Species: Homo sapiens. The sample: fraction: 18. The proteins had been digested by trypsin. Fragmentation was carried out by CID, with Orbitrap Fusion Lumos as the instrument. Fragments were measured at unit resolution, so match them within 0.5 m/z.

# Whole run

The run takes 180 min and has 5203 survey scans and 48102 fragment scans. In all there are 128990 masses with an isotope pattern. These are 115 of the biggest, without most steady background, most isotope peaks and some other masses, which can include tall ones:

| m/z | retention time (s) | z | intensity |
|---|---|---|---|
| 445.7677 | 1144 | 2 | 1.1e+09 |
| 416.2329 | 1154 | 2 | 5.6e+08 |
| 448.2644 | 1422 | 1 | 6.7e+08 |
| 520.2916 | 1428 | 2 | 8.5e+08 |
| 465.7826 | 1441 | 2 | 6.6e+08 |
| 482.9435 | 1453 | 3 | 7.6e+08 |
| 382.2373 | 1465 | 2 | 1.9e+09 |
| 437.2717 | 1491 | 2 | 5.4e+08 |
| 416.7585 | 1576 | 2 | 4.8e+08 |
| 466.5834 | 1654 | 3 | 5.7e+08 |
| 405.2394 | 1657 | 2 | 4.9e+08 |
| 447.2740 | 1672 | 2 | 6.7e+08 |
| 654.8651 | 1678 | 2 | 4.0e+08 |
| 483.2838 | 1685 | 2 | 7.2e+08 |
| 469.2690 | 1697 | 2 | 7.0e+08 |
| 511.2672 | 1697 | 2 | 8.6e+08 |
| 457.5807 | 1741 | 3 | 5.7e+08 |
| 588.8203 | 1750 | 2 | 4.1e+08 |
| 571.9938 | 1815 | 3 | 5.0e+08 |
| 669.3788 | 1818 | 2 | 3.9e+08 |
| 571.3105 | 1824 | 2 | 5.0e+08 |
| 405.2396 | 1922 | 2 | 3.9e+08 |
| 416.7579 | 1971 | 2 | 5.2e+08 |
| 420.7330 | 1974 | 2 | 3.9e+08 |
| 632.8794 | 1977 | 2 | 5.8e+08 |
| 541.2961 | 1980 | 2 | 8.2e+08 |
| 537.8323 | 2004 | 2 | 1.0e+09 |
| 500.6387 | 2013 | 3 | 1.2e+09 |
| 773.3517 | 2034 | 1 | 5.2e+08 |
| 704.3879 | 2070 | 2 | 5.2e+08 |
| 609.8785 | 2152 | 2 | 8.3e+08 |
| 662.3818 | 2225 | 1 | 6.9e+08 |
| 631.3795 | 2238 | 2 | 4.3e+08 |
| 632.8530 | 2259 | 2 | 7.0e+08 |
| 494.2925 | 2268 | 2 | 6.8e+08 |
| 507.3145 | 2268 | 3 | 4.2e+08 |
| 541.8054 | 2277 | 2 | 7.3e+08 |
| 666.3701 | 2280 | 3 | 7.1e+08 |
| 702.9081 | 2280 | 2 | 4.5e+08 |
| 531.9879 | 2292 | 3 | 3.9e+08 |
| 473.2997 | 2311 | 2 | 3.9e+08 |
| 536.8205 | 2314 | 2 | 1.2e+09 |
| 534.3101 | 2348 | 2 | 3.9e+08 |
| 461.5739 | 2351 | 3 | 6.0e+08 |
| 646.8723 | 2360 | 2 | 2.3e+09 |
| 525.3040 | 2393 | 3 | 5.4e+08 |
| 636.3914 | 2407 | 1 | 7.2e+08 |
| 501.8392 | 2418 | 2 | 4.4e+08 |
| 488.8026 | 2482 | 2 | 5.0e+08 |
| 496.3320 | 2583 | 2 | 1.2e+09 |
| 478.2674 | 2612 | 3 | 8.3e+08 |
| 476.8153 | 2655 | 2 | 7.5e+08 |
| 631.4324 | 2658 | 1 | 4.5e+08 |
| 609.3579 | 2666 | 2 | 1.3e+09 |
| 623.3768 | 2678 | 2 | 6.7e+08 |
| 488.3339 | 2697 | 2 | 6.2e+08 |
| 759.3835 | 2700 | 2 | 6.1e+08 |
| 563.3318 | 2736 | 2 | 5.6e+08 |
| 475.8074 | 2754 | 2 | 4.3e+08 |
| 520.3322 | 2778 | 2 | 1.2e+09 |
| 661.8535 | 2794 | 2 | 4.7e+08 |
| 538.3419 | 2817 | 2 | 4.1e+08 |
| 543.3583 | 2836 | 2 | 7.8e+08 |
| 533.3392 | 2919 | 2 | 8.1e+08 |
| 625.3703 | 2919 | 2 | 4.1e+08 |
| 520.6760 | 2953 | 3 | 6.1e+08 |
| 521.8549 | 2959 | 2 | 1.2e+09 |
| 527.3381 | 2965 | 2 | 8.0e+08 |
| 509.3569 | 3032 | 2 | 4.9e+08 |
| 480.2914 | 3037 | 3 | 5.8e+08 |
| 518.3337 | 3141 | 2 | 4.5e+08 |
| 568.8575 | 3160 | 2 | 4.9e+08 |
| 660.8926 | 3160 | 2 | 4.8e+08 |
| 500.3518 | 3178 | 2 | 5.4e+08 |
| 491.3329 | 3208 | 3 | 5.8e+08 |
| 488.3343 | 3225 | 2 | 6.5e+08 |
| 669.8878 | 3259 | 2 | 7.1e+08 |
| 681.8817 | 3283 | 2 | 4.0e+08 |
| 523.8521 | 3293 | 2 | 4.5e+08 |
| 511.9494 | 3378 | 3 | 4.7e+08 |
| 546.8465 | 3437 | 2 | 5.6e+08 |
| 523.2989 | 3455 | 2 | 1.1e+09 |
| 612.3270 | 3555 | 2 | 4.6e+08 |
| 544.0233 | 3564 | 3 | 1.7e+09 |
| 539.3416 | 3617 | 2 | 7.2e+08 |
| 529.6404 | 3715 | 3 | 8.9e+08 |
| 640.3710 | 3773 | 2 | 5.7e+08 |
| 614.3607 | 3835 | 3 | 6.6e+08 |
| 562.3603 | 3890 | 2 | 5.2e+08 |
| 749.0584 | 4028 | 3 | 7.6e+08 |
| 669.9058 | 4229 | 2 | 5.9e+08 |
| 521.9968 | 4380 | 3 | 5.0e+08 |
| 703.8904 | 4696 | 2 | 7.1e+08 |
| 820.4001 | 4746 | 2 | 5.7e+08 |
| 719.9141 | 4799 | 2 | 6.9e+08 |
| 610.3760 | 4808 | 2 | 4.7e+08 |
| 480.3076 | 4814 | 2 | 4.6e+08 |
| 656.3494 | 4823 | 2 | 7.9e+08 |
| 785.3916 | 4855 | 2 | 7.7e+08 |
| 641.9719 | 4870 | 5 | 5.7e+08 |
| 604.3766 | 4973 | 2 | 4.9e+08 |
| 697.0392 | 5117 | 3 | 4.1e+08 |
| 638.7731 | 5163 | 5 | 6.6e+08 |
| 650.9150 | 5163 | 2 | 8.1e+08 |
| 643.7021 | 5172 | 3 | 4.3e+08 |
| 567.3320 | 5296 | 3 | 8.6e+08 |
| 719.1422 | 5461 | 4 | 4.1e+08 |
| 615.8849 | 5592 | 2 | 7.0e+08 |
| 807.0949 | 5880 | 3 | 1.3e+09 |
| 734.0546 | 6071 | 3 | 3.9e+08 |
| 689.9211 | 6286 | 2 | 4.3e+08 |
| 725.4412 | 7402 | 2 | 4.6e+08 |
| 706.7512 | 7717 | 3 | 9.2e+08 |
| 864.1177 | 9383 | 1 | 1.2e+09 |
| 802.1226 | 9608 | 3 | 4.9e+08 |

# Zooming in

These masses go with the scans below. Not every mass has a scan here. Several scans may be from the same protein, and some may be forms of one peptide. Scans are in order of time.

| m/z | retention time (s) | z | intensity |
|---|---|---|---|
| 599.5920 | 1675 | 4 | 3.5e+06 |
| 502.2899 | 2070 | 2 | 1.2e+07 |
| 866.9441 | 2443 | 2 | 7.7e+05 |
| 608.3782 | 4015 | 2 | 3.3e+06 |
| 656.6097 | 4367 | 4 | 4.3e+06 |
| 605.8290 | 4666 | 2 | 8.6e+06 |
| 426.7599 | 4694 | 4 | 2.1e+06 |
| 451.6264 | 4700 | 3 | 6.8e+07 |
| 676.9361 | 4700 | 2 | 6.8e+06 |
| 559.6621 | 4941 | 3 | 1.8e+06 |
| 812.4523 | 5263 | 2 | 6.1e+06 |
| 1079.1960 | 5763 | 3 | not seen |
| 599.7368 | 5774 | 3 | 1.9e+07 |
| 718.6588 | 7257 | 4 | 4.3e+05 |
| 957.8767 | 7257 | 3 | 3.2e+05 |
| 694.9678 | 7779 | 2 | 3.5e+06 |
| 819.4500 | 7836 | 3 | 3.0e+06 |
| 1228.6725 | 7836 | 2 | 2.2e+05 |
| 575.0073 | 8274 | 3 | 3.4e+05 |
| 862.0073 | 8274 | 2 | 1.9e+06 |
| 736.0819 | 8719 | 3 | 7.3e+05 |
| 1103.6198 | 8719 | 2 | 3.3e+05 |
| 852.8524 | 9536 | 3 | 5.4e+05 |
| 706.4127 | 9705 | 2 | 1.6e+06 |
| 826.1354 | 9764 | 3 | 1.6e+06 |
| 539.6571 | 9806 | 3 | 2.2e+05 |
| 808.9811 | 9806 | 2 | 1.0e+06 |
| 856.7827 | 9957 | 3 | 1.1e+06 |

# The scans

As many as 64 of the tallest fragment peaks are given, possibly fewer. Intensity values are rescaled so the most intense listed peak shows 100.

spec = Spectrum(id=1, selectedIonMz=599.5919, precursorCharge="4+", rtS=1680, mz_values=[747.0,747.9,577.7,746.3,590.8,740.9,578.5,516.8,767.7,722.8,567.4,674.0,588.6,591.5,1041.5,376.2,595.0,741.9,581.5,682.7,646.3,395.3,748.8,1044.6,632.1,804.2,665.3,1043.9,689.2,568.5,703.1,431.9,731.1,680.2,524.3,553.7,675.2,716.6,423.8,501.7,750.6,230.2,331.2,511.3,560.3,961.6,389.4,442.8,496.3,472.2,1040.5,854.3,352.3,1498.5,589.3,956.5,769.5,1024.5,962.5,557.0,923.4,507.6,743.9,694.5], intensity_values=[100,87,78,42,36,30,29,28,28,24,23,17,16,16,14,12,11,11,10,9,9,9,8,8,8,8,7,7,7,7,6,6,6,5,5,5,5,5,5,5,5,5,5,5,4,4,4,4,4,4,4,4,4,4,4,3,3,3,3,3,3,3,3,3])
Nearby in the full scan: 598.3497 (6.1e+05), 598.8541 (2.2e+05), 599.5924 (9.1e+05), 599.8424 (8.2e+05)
Peak identities: 747.0 [y8²⁺], 516.8 [b5²⁺], 767.7 [b9²⁺], 376.2 [y1], 581.5 [b6²⁺], 682.7 [y7²⁺], 646.3 [b7²⁺], 395.3 [b3²⁺], 804.2 [y9²⁺], 703.1 [b8²⁺], 431.9 [y3²⁺], 331.2 [b1], 496.3 [y4²⁺]
Top hit: (tmt)-TTK(tmt)NEEENEK(tmt)EK(tmt)
Certainty: near certain

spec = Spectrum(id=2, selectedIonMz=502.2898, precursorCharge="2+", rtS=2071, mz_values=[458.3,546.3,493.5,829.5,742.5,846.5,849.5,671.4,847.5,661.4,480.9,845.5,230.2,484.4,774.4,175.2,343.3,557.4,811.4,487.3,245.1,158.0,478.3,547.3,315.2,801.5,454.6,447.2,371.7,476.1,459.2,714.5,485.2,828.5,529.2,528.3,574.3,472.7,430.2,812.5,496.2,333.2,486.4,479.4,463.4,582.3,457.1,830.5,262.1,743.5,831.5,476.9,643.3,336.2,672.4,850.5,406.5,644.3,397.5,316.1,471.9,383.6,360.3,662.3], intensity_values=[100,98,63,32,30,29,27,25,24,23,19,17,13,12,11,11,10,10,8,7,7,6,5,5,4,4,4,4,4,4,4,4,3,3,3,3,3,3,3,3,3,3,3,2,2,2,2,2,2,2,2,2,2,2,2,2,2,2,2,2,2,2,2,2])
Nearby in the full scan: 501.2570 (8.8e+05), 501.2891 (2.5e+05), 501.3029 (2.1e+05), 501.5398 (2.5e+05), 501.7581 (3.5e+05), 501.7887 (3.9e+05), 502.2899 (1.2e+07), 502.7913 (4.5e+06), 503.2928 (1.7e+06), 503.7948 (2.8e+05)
Peak identities: 458.3 [b2], 546.3 [y5], 493.5 [parent-H2O²⁺], 829.5 [b6], 742.5 [b5], 671.4 [b4], 661.4 [y6], 175.2 [y1], 343.3 [b1], 557.4 [b3], 811.4 [b6-H2O], 245.1 [y2-NH3], 547.3 [y5 isotope], 801.5 [a6], 447.2 [y4], 459.2 [b2 isotope], 714.5 [a5], 528.3 [y5-H2O], 333.2 [y3], 830.5 [b6 isotope], 262.1 [y2], 743.5 [b5 isotope], 643.3 [y6-H2O], 672.4 [b4 isotope], 662.3 [y6 isotope]
Top hit: (tmt)-LDVNASR
Certainty: near certain

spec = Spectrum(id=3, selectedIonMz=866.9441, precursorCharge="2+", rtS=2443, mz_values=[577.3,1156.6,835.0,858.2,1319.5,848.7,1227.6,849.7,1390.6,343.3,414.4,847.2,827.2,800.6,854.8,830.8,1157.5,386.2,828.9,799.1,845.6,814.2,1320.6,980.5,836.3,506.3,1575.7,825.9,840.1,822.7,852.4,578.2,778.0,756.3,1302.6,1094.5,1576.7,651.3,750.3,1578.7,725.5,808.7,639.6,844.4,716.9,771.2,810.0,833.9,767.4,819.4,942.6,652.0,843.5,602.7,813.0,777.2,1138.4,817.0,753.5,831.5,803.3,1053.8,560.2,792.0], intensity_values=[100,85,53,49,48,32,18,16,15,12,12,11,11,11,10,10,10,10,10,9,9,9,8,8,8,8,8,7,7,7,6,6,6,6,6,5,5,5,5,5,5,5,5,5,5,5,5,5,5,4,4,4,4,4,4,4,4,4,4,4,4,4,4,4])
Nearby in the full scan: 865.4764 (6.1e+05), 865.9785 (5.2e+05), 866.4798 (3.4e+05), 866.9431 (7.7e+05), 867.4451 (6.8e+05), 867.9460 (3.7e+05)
Peak identities: 577.3 [y5], 1156.6 [b10], 858.2 [parent-H2O²⁺], 1319.5 [y13], 1227.6 [b11], 1390.6 [y14], 343.3 [b1], 414.4 [b2], 1157.5 [b10 isotope], 386.2 [a2], 1320.6 [y13 isotope], 980.5 [y10], 506.3 [y4], 578.2 [y5 isotope], 1302.6 [y13-NH3], 1094.5 [y11], 725.5 [a5], 753.5 [b5], 560.2 [y5-NH3]
Top hit: (tmt)-LAPQNGGSSDAPAYR
Certainty: near certain

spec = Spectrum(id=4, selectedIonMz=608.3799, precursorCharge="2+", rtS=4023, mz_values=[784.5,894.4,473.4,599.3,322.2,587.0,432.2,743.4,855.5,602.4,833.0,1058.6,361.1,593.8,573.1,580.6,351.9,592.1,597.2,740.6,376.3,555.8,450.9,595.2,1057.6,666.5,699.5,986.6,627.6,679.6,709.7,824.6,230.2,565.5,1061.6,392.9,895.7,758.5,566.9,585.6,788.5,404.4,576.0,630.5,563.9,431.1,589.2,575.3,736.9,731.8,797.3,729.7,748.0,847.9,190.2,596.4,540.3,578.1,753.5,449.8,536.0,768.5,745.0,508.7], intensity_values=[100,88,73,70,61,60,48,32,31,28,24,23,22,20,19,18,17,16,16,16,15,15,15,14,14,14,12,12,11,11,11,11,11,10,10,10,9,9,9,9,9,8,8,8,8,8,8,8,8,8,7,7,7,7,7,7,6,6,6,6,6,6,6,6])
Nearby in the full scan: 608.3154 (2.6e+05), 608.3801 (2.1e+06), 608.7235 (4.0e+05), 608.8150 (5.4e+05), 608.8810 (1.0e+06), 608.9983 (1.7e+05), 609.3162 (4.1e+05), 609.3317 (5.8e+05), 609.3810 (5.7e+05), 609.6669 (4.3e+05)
Peak identities: 784.5 [y5], 473.4 [y2], 599.3 [parent-H2O²⁺], 432.2 [b2], 743.4 [b5], 855.5 [y6], 361.1 [b1], 376.3 [y1], 392.9 [y5²⁺], 404.4 [a2]
Top hit: (tmt)-MAPTLPK(tmt)
Certainty: very likely

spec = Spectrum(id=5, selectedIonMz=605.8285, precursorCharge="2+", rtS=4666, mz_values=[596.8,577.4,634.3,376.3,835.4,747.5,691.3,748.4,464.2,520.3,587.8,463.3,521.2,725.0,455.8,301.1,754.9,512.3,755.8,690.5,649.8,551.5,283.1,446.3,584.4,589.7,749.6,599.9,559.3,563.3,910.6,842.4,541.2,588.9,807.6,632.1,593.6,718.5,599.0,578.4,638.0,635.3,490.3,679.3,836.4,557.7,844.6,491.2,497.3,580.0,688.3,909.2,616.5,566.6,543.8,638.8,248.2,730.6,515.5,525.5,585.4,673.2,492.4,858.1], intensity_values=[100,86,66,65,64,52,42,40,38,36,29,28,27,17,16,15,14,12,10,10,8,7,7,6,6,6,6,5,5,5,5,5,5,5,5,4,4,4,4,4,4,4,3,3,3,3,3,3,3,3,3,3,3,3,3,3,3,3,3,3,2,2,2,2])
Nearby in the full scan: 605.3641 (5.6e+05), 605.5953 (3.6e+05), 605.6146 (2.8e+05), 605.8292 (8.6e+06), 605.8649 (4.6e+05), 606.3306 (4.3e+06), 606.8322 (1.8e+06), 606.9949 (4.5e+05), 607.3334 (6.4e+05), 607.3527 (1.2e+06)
Peak identities: 596.8 [parent-H2O²⁺], 577.4 [b3], 634.3 [y4], 376.3 [y1], 835.4 [b6], 691.3 [b4], 520.3 [y3], 463.3 [y2], 455.8 [y6²⁺], 301.1 [b1], 446.3 [y2-NH3], 559.3 [b3-H2O], 578.4 [b3 isotope], 635.3 [y4 isotope], 836.4 [b6 isotope], 673.2 [b4-H2O]
Top hit: (tmt)-AEM(ox)NGSK(tmt)
Certainty: near certain

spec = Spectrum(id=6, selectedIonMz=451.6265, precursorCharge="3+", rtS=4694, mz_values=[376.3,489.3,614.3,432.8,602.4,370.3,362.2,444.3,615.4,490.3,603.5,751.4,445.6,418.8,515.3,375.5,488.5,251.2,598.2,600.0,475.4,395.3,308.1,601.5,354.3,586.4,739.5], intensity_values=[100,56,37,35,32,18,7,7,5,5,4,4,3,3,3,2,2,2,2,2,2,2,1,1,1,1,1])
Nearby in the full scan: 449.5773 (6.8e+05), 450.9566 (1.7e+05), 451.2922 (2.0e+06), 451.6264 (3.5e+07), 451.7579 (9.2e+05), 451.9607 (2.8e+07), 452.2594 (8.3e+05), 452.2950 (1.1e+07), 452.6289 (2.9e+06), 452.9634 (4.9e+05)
Peak identities: 376.3 [y1], 489.3 [y2], 614.3 [b4], 432.8 [b6²⁺], 602.4 [y3], 370.3 [y4²⁺], 444.3 [b2], 615.4 [b4 isotope], 490.3 [y2 isotope], 603.5 [y3 isotope], 751.4 [b5], 445.6 [parent-H2O³⁺], 515.3 [b3], 739.5 [y4]
Top hit: (tmt)-VDAVHLLK(tmt)
Certainty: near certain

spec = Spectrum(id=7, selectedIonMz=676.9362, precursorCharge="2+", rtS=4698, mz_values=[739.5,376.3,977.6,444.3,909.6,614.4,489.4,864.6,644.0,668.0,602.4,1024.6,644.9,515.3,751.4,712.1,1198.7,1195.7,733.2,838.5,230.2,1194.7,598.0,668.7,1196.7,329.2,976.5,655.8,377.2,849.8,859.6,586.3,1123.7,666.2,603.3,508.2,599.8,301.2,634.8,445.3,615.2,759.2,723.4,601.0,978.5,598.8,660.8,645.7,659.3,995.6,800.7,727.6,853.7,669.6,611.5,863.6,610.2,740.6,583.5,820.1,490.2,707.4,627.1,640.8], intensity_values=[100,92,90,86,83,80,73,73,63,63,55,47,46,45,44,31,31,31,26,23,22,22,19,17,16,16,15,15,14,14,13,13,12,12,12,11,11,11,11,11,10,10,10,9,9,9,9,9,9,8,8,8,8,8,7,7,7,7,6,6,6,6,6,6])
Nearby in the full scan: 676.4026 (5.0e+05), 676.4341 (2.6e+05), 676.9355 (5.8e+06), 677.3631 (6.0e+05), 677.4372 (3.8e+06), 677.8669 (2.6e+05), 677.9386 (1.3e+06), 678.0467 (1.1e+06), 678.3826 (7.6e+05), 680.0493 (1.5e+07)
Same neutral mass as scan 6, in a different charge state and at about the same time. The peaks in common include that scan's b2, b3, b4, b5, y1, y2, y3 and y4.
Peak identities: 739.5 [y4], 376.3 [y1], 977.6 [b7], 444.3 [b2], 909.6 [y6], 614.4 [b4], 489.4 [y2], 864.6 [b6], 668.0 [parent-H2O²⁺], 602.4 [y3], 1024.6 [y7], 515.3 [b3], 751.4 [b5], 838.5 [y5], 329.2 [b1], 377.2 [y1 isotope], 603.3 [y3 isotope], 301.2 [a1], 445.3 [b2 isotope], 615.2 [b4 isotope], 723.4 [a5], 978.5 [b7 isotope], 740.6 [y4 isotope], 490.2 [y2 isotope]
Top hit: (tmt)-VDAVHLLK(tmt)
Certainty: near certain

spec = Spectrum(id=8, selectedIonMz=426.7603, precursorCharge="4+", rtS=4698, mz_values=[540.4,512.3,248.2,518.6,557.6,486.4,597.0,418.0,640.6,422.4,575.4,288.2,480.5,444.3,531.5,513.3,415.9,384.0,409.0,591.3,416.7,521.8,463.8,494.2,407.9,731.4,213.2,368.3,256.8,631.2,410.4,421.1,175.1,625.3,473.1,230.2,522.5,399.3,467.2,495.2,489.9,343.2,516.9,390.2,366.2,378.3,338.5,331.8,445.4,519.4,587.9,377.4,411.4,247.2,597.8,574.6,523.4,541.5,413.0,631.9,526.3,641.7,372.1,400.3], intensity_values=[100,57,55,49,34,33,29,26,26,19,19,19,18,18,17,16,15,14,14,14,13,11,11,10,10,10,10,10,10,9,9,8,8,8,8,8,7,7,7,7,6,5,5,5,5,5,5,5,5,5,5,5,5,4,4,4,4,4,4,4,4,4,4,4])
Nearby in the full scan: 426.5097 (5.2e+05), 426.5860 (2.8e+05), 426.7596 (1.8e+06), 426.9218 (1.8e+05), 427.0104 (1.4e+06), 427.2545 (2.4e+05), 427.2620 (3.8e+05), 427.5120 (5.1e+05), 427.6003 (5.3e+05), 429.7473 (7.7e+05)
Peak identities: -
Top hit: unidentified

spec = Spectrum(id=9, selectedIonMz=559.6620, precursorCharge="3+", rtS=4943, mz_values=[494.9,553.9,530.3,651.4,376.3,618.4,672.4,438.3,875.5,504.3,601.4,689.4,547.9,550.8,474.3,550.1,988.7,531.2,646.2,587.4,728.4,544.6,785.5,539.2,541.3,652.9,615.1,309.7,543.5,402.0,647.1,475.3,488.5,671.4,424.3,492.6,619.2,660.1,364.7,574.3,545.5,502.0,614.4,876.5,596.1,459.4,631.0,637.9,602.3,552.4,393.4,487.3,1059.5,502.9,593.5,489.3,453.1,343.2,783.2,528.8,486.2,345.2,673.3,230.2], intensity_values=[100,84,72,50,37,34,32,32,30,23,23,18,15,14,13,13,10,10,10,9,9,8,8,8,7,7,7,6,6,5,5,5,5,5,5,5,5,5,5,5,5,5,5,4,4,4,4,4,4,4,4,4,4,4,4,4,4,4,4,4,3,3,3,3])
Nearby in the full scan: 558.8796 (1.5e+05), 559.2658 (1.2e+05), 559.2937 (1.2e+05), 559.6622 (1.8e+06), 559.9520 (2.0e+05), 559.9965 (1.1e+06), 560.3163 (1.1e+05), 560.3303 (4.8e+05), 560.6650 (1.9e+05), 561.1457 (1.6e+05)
Peak identities: 494.9 [b7²⁺], 553.9 [parent-H2O³⁺], 530.3 [b8²⁺], 651.4 [b10²⁺], 376.3 [y1], 618.4 [y3], 672.4 [y4-NH3], 438.3 [b6²⁺], 875.5 [b6], 504.3 [y2], 601.4 [y3-NH3], 689.4 [y4], 988.7 [b7], 587.4 [b9²⁺], 728.4 [b5], 785.5 [y5-NH3], 309.7 [y3²⁺], 402.0 [y5²⁺], 660.1 [y10²⁺], 364.7 [b5²⁺], 876.5 [b6 isotope], 602.3 [y3-NH3 isotope], 487.3 [y2-NH3], 1059.5 [b8], 345.2 [y4²⁺], 673.3 [y4-NH3 isotope]
Top hit: (tmt)-ELAQGFLANQK(tmt)
Certainty: near certain

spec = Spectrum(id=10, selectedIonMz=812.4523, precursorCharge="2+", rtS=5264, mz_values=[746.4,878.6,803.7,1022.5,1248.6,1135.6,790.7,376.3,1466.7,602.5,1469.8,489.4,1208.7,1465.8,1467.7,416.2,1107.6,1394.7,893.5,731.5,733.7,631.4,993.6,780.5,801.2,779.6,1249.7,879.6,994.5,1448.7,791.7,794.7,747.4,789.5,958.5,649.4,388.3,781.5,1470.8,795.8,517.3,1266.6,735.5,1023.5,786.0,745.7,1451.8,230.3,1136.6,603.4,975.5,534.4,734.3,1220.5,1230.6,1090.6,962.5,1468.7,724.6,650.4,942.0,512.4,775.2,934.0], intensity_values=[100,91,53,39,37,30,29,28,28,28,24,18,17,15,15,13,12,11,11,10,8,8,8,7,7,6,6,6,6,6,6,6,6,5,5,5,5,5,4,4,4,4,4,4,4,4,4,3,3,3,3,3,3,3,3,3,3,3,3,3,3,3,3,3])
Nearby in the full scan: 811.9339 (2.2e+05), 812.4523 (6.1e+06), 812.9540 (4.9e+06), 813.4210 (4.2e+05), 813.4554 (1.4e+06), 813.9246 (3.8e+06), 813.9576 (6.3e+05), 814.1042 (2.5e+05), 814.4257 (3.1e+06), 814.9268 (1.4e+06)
Peak identities: 746.4 [b5], 878.6 [y5], 803.7 [parent-H2O²⁺], 1022.5 [b7], 1248.6 [b9], 1135.6 [b8], 376.3 [y1], 602.5 [y3], 489.4 [y2], 1208.7 [y8], 416.2 [b2], 1107.6 [y7], 893.5 [b6], 731.5 [y4], 631.4 [b4], 993.6 [y6], 1249.7 [b9 isotope], 879.6 [y5 isotope], 747.4 [b5 isotope], 388.3 [a2], 517.3 [b3], 1023.5 [b7 isotope], 1136.6 [b8 isotope], 975.5 [y6-H2O], 1230.6 [b9-H2O], 1090.6 [y7-NH3]
Top hit: (tmt)-GETNDFELLK(tmt)
Certainty: near certain

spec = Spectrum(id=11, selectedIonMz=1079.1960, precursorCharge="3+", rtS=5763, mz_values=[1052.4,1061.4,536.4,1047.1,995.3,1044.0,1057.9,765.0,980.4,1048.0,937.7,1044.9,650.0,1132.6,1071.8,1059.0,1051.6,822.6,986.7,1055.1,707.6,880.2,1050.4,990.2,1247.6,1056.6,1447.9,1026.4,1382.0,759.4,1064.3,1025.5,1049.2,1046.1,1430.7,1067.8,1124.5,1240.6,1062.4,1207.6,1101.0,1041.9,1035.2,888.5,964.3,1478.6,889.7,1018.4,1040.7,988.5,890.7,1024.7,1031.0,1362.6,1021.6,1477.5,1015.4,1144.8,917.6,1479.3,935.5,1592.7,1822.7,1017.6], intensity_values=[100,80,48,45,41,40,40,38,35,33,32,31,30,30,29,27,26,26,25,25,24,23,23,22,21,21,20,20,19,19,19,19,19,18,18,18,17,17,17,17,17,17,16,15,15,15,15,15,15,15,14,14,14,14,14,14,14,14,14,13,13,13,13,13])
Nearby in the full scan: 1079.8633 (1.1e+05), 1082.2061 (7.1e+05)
Peak identities: 1052.4 [y14²⁺], 536.4 [y5²⁺], 995.3 [y13²⁺], 765.0 [y9²⁺], 937.7 [y12²⁺], 650.0 [y7²⁺], 1132.6 [b8], 1071.8 [y5], 822.6 [y10²⁺], 707.6 [y8²⁺], 880.2 [y11²⁺], 1247.6 [b9], 1026.4 [b16²⁺], 1382.0 [y20²⁺], 759.4 [b5], 1430.7 [b21²⁺], 888.5 [b6], 1478.6 [b11 isotope], 1362.6 [b10], 1477.5 [b11], 1592.7 [b12], 1822.7 [b14], 1017.6 [b7 or b16-H2O²⁺]
Top hit: (tmt)-IMGVEEEDDDDDDDDNLPQLK(tmt)K(tmt)
Certainty: near certain

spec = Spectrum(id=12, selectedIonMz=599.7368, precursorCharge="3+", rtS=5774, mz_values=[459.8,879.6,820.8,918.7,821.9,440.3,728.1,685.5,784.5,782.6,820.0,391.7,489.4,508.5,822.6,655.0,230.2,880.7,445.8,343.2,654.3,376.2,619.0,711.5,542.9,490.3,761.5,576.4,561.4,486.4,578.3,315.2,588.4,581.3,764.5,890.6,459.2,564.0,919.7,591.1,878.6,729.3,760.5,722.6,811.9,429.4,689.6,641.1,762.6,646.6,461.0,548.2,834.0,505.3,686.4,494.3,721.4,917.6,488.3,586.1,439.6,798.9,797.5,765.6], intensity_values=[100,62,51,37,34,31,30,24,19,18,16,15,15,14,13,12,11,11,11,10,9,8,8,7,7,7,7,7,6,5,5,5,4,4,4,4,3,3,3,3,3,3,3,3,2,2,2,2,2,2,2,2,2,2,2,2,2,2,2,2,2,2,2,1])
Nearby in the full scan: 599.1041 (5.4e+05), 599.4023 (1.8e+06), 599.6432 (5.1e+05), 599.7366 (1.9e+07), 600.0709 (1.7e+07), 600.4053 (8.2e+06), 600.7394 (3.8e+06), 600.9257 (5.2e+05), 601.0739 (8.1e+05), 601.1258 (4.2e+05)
Peak identities: 459.8 [b4²⁺], 879.6 [y6], 918.7 [b4], 440.3 [y6²⁺], 728.1 [y9²⁺], 685.5 [y4], 782.6 [y5], 391.7 [y5²⁺], 489.4 [y2], 508.5 [b5²⁺], 880.7 [y6 isotope], 343.2 [b1], 376.2 [y1], 619.0 [y7²⁺], 711.5 [b9²⁺], 561.4 [b3], 315.2 [a1], 588.4 [y3], 890.6 [a4], 919.7 [b4 isotope], 686.4 [y4 isotope]
Top hit: (tmt)-LFAK(tmt)PPPVIK(tmt)
Certainty: near certain

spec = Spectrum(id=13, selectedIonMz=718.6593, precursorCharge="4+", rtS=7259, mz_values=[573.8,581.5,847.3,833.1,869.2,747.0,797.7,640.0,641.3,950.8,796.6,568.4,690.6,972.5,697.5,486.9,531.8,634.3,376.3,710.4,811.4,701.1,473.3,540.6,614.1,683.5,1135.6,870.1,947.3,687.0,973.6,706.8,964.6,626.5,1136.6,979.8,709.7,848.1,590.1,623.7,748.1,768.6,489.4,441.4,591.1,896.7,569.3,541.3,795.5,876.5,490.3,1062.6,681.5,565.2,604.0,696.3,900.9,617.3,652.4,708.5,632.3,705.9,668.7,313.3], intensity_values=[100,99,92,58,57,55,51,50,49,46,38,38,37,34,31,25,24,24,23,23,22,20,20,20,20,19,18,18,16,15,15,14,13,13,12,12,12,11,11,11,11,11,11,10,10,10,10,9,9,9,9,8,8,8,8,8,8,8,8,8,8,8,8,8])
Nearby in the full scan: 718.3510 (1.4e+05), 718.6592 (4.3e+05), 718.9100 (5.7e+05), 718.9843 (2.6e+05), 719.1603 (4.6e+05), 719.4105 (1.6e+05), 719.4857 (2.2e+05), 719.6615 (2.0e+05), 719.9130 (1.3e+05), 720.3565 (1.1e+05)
Peak identities: 847.3 [y10²⁺], 869.2 [b11²⁺], 747.0 [y8²⁺], 797.7 [y9²⁺], 640.0 [b9²⁺], 950.8 [b12²⁺], 568.4 [y7²⁺], 690.6 [b10²⁺], 972.5 [y6], 486.9 [y6²⁺], 376.3 [y1], 1135.6 [y7], 947.3 [y12²⁺], 973.6 [y6 isotope], 1136.6 [y7 isotope], 489.4 [y2], 896.7 [y11²⁺], 1062.6 [b7-H2O], 681.5 [b10-H2O²⁺], 565.2 [y10³⁺], 617.3 [y3]
Top hit: (tmt)-AELC(cam)YLTVVTK(tmt)YPEEQLK(tmt)
Certainty: near certain

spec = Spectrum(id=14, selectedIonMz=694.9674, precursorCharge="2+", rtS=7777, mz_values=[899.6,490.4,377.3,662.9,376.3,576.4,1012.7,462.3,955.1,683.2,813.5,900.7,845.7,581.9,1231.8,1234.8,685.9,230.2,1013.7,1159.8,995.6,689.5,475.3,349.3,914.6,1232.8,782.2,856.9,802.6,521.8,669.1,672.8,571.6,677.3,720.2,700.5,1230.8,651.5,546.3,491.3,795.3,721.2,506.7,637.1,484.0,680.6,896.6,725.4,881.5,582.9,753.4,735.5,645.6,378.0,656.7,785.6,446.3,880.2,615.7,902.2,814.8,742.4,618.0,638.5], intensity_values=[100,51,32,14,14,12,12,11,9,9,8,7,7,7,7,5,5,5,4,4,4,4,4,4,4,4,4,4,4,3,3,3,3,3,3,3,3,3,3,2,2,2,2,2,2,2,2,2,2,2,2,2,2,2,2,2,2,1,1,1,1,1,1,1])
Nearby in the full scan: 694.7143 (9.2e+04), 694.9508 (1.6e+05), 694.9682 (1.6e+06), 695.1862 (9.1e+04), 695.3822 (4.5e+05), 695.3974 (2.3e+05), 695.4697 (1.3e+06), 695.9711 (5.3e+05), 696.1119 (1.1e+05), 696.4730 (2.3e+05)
Peak identities: 899.6 [y6], 490.4 [b2], 377.3 [b1], 376.3 [y1], 576.4 [y3], 1012.7 [y7], 462.3 [a2], 813.5 [b5], 900.7 [y6 isotope], 685.9 [parent-H2O²⁺], 689.5 [y4], 475.3 [y2], 349.3 [a1], 914.6 [b6], 802.6 [y5], 700.5 [b4], 491.3 [b2 isotope], 896.6 [b6-H2O]
Top hit: (tmt)-FIPLITVK(tmt)
Certainty: near certain

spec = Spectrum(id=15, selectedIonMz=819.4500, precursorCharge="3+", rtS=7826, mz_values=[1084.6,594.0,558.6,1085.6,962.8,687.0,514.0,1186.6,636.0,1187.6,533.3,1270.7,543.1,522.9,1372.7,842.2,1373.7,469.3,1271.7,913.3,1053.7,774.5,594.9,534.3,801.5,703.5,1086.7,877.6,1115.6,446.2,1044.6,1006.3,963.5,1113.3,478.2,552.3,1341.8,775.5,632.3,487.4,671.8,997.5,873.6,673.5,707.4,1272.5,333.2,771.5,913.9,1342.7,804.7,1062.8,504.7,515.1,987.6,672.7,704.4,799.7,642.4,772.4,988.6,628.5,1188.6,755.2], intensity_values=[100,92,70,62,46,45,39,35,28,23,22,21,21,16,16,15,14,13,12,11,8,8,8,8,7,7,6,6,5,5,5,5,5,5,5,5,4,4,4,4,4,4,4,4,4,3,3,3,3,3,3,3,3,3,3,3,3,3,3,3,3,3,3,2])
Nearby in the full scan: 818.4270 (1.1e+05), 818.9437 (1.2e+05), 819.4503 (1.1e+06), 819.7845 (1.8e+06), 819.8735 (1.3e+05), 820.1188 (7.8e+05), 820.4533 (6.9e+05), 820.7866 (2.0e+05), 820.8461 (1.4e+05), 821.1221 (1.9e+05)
Peak identities: 1084.6 [y11], 594.0 [b10²⁺], 558.6 [b9²⁺], 1085.6 [y11 isotope], 962.8 [b17²⁺], 687.0 [b11²⁺], 1186.6 [b10], 636.0 [y12²⁺], 1187.6 [b10 isotope], 533.3 [y5], 1270.7 [y12], 543.1 [y11²⁺], 522.9 [b8²⁺], 1372.7 [b11], 842.2 [b14²⁺], 1373.7 [b11 isotope], 1271.7 [y12 isotope], 913.3 [b16²⁺], 1053.7 [b19-H2O²⁺], 774.5 [y8], 534.3 [y5 isotope], 703.5 [y7], 877.6 [b15²⁺], 1115.6 [b9], 446.2 [y4], 1044.6 [b8], 1113.3 [b20²⁺], 1341.8 [y13], 775.5 [y8 isotope], 632.3 [y6], 873.6 [y9], 333.2 [y3], 771.5 [b5], 1342.7 [y13 isotope], 987.6 [y10], 704.4 [y7 isotope], 642.4 [b4]
Top hit: (tmt)-LIDAETTAAAWPNVAAVSITGR
Certainty: near certain

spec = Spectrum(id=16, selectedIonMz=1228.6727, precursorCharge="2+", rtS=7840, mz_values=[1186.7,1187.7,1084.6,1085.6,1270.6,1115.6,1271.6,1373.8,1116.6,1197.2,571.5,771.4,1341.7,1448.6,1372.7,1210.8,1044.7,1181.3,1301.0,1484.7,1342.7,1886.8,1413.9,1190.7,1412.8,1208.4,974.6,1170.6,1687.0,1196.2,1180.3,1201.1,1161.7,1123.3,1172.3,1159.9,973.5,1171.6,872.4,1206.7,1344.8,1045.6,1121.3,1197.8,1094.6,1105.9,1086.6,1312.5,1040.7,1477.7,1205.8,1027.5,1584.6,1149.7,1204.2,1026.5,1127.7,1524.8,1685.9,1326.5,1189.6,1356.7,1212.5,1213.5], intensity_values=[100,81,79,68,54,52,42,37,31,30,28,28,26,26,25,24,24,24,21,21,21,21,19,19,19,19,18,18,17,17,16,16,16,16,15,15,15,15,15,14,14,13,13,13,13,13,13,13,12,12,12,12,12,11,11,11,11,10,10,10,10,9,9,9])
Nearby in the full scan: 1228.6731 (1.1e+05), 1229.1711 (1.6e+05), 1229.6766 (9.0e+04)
The same neutral mass as scan 15, at another charge and at about the same time. Recurring here: scan 15's b5, b8, b9, b10, b11, y11, y12 and y13.
Peak identities: 1186.7 [b10], 1187.7 [b10 isotope], 1084.6 [y11], 1085.6 [y11 isotope], 1270.6 [y12], 1115.6 [b9], 1271.6 [y12 isotope], 1116.6 [b9 isotope], 571.5 [b3], 771.4 [b5], 1341.7 [y13], 1372.7 [b11], 1044.7 [b8], 1342.7 [y13 isotope], 1413.9 [y14 isotope], 1412.8 [y14], 973.5 [b7], 872.4 [b6], 1045.6 [b8 isotope], 1026.5 [b8-H2O], 1685.9 [y17]
Top hit: (tmt)-LIDAETTAAAWPNVAAVSITGR
Certainty: very likely

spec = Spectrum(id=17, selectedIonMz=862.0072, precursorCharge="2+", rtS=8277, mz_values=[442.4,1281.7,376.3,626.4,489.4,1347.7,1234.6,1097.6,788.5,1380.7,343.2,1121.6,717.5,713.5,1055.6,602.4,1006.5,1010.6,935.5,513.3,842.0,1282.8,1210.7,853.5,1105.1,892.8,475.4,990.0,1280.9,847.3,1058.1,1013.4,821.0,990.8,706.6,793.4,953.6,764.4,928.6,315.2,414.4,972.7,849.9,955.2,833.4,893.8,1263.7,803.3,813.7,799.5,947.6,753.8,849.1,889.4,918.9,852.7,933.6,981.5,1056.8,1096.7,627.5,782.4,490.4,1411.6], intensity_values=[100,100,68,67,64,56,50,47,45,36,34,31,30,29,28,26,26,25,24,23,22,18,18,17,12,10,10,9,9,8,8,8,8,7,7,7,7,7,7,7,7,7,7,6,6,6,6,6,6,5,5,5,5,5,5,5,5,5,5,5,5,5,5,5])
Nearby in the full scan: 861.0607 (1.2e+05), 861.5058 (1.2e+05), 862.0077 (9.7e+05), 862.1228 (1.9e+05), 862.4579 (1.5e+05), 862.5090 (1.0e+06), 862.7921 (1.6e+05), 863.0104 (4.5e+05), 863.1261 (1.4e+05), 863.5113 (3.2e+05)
Peak identities: 442.4 [b2], 1281.7 [y10], 376.3 [y1], 626.4 [b4], 489.4 [y2], 1347.7 [b11], 1234.6 [b10], 1097.6 [y8], 788.5 [y5], 1380.7 [y11], 343.2 [b1], 1121.6 [b9], 717.5 [y4], 713.5 [b5], 602.4 [y3], 1006.5 [b8], 1010.6 [y7], 935.5 [b7], 513.3 [b3], 1282.8 [y10 isotope], 1210.7 [y9], 315.2 [a1], 414.4 [a2], 1263.7 [y10-H2O], 627.5 [b4 isotope], 490.4 [y2 isotope]
Top hit: (tmt)-IVAISC(triox)AADILK(tmt)
Certainty: very likely

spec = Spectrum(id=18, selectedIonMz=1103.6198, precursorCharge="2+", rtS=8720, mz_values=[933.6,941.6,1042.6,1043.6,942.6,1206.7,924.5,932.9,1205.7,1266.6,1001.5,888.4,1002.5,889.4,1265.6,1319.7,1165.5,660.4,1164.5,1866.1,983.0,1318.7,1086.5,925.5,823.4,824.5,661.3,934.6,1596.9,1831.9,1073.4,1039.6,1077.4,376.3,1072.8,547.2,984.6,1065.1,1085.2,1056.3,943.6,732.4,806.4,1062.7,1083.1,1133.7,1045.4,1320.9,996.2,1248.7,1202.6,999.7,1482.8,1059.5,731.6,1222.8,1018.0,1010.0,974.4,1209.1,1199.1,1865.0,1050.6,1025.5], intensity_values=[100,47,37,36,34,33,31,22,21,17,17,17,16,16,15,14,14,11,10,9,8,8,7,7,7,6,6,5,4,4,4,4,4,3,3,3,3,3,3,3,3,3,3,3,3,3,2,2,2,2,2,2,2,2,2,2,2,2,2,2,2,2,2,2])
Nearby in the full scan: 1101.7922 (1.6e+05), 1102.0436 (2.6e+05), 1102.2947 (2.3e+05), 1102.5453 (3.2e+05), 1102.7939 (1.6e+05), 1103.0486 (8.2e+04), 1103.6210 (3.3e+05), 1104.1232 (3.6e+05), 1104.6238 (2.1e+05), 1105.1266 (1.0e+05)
Peak identities: 941.6 [y6], 1042.6 [y7], 942.6 [y6 isotope], 924.5 [y6-NH3], 932.9 [y14²⁺], 1205.7 [y8], 1001.5 [b9], 888.4 [b8], 1265.6 [b11], 660.4 [y9²⁺], 1164.5 [b10], 983.0 [y15²⁺], 1318.7 [y9], 925.5 [y6-NH3 isotope], 376.3 [y1], 984.6 [b9-NH3], 732.4 [y10-H2O²⁺], 1248.7 [b11-NH3], 731.6 [y4], 1865.0 [y14], 1025.5 [y7-NH3]
Top hit: (ac)-SLVPATNYIYTPLNQLK(tmt)
Certainty: near certain

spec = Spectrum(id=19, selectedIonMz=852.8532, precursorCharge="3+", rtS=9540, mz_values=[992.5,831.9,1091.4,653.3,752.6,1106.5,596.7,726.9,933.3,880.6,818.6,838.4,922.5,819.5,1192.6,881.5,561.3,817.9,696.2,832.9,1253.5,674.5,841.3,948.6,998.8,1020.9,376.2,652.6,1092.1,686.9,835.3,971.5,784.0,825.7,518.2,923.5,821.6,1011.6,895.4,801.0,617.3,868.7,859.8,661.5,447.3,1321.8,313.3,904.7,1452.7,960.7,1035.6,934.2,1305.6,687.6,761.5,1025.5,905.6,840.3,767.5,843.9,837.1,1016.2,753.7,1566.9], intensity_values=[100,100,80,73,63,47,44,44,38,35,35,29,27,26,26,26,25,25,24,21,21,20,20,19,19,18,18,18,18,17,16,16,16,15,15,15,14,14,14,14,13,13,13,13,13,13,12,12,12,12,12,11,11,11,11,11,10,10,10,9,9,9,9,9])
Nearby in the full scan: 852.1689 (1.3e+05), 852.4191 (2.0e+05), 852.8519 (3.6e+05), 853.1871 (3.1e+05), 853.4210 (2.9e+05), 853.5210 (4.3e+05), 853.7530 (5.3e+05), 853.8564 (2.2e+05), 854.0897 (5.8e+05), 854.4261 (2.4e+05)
Peak identities: 1091.4 [b19²⁺], 752.6 [b13-H2O²⁺], 933.3 [b16-H2O²⁺], 880.6 [b6], 922.5 [y6], 561.3 [y3], 817.9 [b14²⁺], 696.2 [b12-H2O²⁺], 674.5 [y4], 998.8 [b17²⁺], 376.2 [y1], 652.6 [b11-H2O²⁺], 923.5 [y6 isotope], 821.6 [y5], 895.4 [y15²⁺], 868.7 [b15²⁺], 859.8 [b15-H2O²⁺], 661.5 [b11²⁺], 447.3 [y2], 1321.8 [b11], 1035.6 [y7], 761.5 [b13²⁺], 767.5 [b5]
Top hit: (tmt)-TPIIIIPAATTSLITM(ox)LNAK(tmt)
Certainty: very likely

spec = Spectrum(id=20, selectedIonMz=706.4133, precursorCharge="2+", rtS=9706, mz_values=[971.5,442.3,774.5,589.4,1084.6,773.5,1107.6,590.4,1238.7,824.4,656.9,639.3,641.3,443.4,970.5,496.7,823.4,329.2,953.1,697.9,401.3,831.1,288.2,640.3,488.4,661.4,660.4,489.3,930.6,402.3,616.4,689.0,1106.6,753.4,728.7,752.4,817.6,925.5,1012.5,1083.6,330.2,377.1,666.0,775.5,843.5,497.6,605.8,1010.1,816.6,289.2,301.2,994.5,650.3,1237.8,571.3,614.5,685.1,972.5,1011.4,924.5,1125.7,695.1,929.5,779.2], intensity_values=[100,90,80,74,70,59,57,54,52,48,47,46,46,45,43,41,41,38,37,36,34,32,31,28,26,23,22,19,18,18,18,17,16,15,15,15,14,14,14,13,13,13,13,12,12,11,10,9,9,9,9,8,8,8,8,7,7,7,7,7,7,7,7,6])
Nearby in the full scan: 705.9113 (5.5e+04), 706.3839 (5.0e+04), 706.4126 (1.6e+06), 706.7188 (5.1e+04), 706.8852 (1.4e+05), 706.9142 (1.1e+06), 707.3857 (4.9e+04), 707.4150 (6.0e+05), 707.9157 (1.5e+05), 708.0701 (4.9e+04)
Peak identities: 442.3 [b2], 589.4 [b3], 773.5 [b5], 639.3 [y5], 970.5 [y8], 823.4 [y7], 329.2 [b1], 401.3 [y3], 288.2 [y2], 488.4 [y4], 660.4 [b4], 1106.6 [b8-H2O], 752.4 [y6], 1083.6 [y9], 301.2 [a1], 1237.8 [b9], 1011.4 [b7], 924.5 [b6]
Top hit: (tmt)-VLFALC(triox)SLLR
Certainty: very likely

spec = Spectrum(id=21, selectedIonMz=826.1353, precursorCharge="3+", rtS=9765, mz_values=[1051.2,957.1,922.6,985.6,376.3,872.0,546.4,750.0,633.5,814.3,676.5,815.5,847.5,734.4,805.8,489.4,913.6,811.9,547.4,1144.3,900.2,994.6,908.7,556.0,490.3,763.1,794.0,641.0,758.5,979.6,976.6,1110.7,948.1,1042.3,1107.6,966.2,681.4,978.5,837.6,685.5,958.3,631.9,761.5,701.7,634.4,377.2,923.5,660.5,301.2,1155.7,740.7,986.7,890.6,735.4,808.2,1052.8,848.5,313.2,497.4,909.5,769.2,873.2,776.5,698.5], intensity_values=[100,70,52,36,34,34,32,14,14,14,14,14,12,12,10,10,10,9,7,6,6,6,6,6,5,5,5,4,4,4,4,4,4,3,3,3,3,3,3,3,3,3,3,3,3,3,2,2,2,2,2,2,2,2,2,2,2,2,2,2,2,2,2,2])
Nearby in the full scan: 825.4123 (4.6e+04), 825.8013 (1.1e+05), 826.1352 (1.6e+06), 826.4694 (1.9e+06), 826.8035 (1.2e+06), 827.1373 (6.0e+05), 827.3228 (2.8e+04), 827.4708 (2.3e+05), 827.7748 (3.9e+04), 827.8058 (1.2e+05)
Peak identities: 1051.2 [b20²⁺], 957.1 [b18-H2O²⁺], 922.6 [b17²⁺], 985.6 [b19-H2O²⁺], 376.3 [y1], 872.0 [b16²⁺], 546.4 [y3], 633.5 [y4], 676.5 [b13-H2O²⁺], 847.5 [y6], 734.4 [y5], 489.4 [y2], 913.6 [b17-H2O²⁺], 811.9 [y14-NH3²⁺ or y14-H2O²⁺], 547.4 [y3 isotope], 994.6 [b19²⁺], 908.7 [b8], 556.0 [b10²⁺], 979.6 [b9], 1110.7 [b10], 1107.6 [y8], 966.2 [b18²⁺], 681.4 [b5], 978.5 [y7], 837.6 [b7], 685.5 [b13²⁺], 634.4 [y4 isotope], 377.2 [y1 isotope], 301.2 [b1], 890.6 [b8-H2O], 735.4 [y5 isotope], 848.5 [y6 isotope], 497.4 [b3]
Top hit: (tmt)-APVAIGVAAMSTAEMLTSGLK(tmt)
Certainty: near certain

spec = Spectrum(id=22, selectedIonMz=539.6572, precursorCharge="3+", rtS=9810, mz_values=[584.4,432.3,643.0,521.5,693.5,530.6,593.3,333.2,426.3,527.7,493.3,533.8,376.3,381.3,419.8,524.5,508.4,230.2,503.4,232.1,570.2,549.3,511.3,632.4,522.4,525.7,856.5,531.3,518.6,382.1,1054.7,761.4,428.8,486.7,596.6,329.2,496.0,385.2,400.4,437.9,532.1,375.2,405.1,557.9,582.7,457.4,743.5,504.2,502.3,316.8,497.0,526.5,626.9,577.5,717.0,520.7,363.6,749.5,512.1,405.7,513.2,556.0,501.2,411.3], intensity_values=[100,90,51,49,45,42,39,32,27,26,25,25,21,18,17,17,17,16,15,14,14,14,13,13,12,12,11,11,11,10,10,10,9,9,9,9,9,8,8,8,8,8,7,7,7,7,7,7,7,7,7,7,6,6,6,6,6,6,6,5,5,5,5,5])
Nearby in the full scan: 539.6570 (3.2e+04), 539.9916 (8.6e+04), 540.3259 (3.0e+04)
Peak identities: 584.4 [b8-H2O²⁺], 432.3 [y4], 643.0 [b9²⁺], 693.5 [b10²⁺], 593.3 [b8²⁺], 333.2 [y3], 493.3 [b6²⁺], 533.8 [parent-H2O³⁺], 381.3 [y7²⁺], 232.1 [y2], 632.4 [y6], 856.5 [b5], 1054.7 [b7-H2O], 761.4 [y7], 428.8 [y8-H2O²⁺ or b5²⁺], 437.9 [y8²⁺], 743.5 [b4], 316.8 [y6²⁺]
Top hit: (tmt)-LLWTLESLVTGR
Certainty: near certain

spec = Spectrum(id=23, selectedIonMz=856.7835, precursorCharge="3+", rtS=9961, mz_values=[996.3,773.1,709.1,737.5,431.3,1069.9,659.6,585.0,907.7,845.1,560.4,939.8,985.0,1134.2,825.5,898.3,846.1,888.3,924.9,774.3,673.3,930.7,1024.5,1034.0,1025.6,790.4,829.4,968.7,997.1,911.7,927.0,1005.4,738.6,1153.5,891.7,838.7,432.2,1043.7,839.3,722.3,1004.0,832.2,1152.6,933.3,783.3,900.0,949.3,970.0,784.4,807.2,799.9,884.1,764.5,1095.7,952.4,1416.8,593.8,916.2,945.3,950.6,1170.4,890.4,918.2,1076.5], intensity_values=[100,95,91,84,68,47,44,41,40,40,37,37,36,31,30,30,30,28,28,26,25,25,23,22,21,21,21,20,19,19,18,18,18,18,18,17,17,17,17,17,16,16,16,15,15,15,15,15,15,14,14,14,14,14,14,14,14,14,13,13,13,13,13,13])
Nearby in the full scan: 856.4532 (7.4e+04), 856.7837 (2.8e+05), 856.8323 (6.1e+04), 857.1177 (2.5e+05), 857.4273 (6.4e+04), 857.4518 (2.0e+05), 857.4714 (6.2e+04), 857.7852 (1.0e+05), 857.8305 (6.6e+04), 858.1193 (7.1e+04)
Peak identities: 996.3 [b17-H2O²⁺], 773.1 [b13²⁺], 709.1 [b11²⁺], 737.5 [b12²⁺], 431.3 [y4], 1069.9 [b18²⁺], 659.6 [b10²⁺], 560.4 [y5], 939.8 [b16-H2O²⁺], 898.3 [b15²⁺], 673.3 [y6], 1024.5 [y9], 968.7 [b7], 1005.4 [b17²⁺], 432.2 [y4 isotope], 1152.6 [y11], 1095.7 [y10], 1416.8 [b11], 950.6 [b7-H2O]
Top hit: (tmt)-LAIQEALSMMVGAYSTLEGAQR
Certainty: very likely

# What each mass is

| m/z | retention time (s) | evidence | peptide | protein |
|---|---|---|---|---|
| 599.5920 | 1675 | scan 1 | (tmt)-TTK(tmt)NEEENEK(tmt)EK(tmt) | ECPAS |
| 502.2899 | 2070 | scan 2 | (tmt)-LDVNASR | RRN3 (or a close relative) |
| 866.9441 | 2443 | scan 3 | (tmt)-LAPQNGGSSDAPAYR | TOR1AIP1 |
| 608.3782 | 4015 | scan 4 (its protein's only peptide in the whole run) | (tmt)-MAPTLPK(tmt) | NAB1 (rests on one peptide) |
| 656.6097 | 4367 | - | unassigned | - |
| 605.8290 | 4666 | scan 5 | (tmt)-AEM(ox)NGSK(tmt) | EPCAM |
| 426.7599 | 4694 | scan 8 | unassigned | - |
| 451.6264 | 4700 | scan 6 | (tmt)-VDAVHLLK(tmt) | RBM12 |
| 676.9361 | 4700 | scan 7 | (tmt)-VDAVHLLK(tmt) | RBM12 |
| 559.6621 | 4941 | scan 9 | (tmt)-ELAQGFLANQK(tmt) | RB1CC1 |
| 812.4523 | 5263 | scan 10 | (tmt)-GETNDFELLK(tmt) | RRN3 (or a close relative) |
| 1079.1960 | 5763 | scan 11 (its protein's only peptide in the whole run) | (tmt)-IMGVEEEDDDDDDDDNLPQLK(tmt)K(tmt) | ANKRD40 (rests on one peptide) |
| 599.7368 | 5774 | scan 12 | (tmt)-LFAK(tmt)PPPVIK(tmt) | DHX37 |
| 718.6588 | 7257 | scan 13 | (tmt)-AELC(cam)YLTVVTK(tmt)YPEEQLK(tmt) | ZHX3 |
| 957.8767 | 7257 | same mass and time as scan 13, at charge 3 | (tmt)-AELC(cam)YLTVVTK(tmt)YPEEQLK(tmt) | ZHX3 |
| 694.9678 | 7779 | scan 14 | (tmt)-FIPLITVK(tmt) | RRN3 |
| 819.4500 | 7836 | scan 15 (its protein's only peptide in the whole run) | (tmt)-LIDAETTAAAWPNVAAVSITGR | TKFC (rests on one peptide) |
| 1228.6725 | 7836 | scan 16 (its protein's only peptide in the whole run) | (tmt)-LIDAETTAAAWPNVAAVSITGR | TKFC (rests on one peptide) |
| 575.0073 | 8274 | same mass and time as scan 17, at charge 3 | (tmt)-IVAISC(triox)AADILK(tmt) | ECPAS |
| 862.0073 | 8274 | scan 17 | (tmt)-IVAISC(triox)AADILK(tmt) | ECPAS |
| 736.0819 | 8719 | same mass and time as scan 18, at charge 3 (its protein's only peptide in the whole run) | (ac)-SLVPATNYIYTPLNQLK(tmt) | POT1 (rests on one peptide) |
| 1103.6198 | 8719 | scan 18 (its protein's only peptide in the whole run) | (ac)-SLVPATNYIYTPLNQLK(tmt) | POT1 (rests on one peptide) |
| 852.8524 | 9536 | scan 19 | (tmt)-TPIIIIPAATTSLITM(ox)LNAK(tmt) | CDC73 |
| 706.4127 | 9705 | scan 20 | (tmt)-VLFALC(triox)SLLR | SIL1 |
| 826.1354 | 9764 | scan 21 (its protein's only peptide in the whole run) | (tmt)-APVAIGVAAMSTAEMLTSGLK(tmt) | EIF2D (rests on one peptide) |
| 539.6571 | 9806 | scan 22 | (tmt)-LLWTLESLVTGR | ALDH16A1 |
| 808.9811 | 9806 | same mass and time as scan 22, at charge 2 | (tmt)-LLWTLESLVTGR | ALDH16A1 |
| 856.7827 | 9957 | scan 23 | (tmt)-LAIQEALSMMVGAYSTLEGAQR | ECPAS |

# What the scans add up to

- Scans 1, 17 and 23: 3 peptides of Proteasome adapter and scaffold protein ECM29 (ECPAS, Q5VYK3). These scans cover residues 457-478, 1633-1644 and 1674-1685 of its 1845 residues.
- Scans 2, 10 and 14: 3 peptides of RNA polymerase I-specific transcription initiation factor RRN3 (RRN3, Q9NYV6). These scans cover residues 66-75, 254-260 and 416-423 of its 651 residues. 2 of the peptides could also come from a close relative.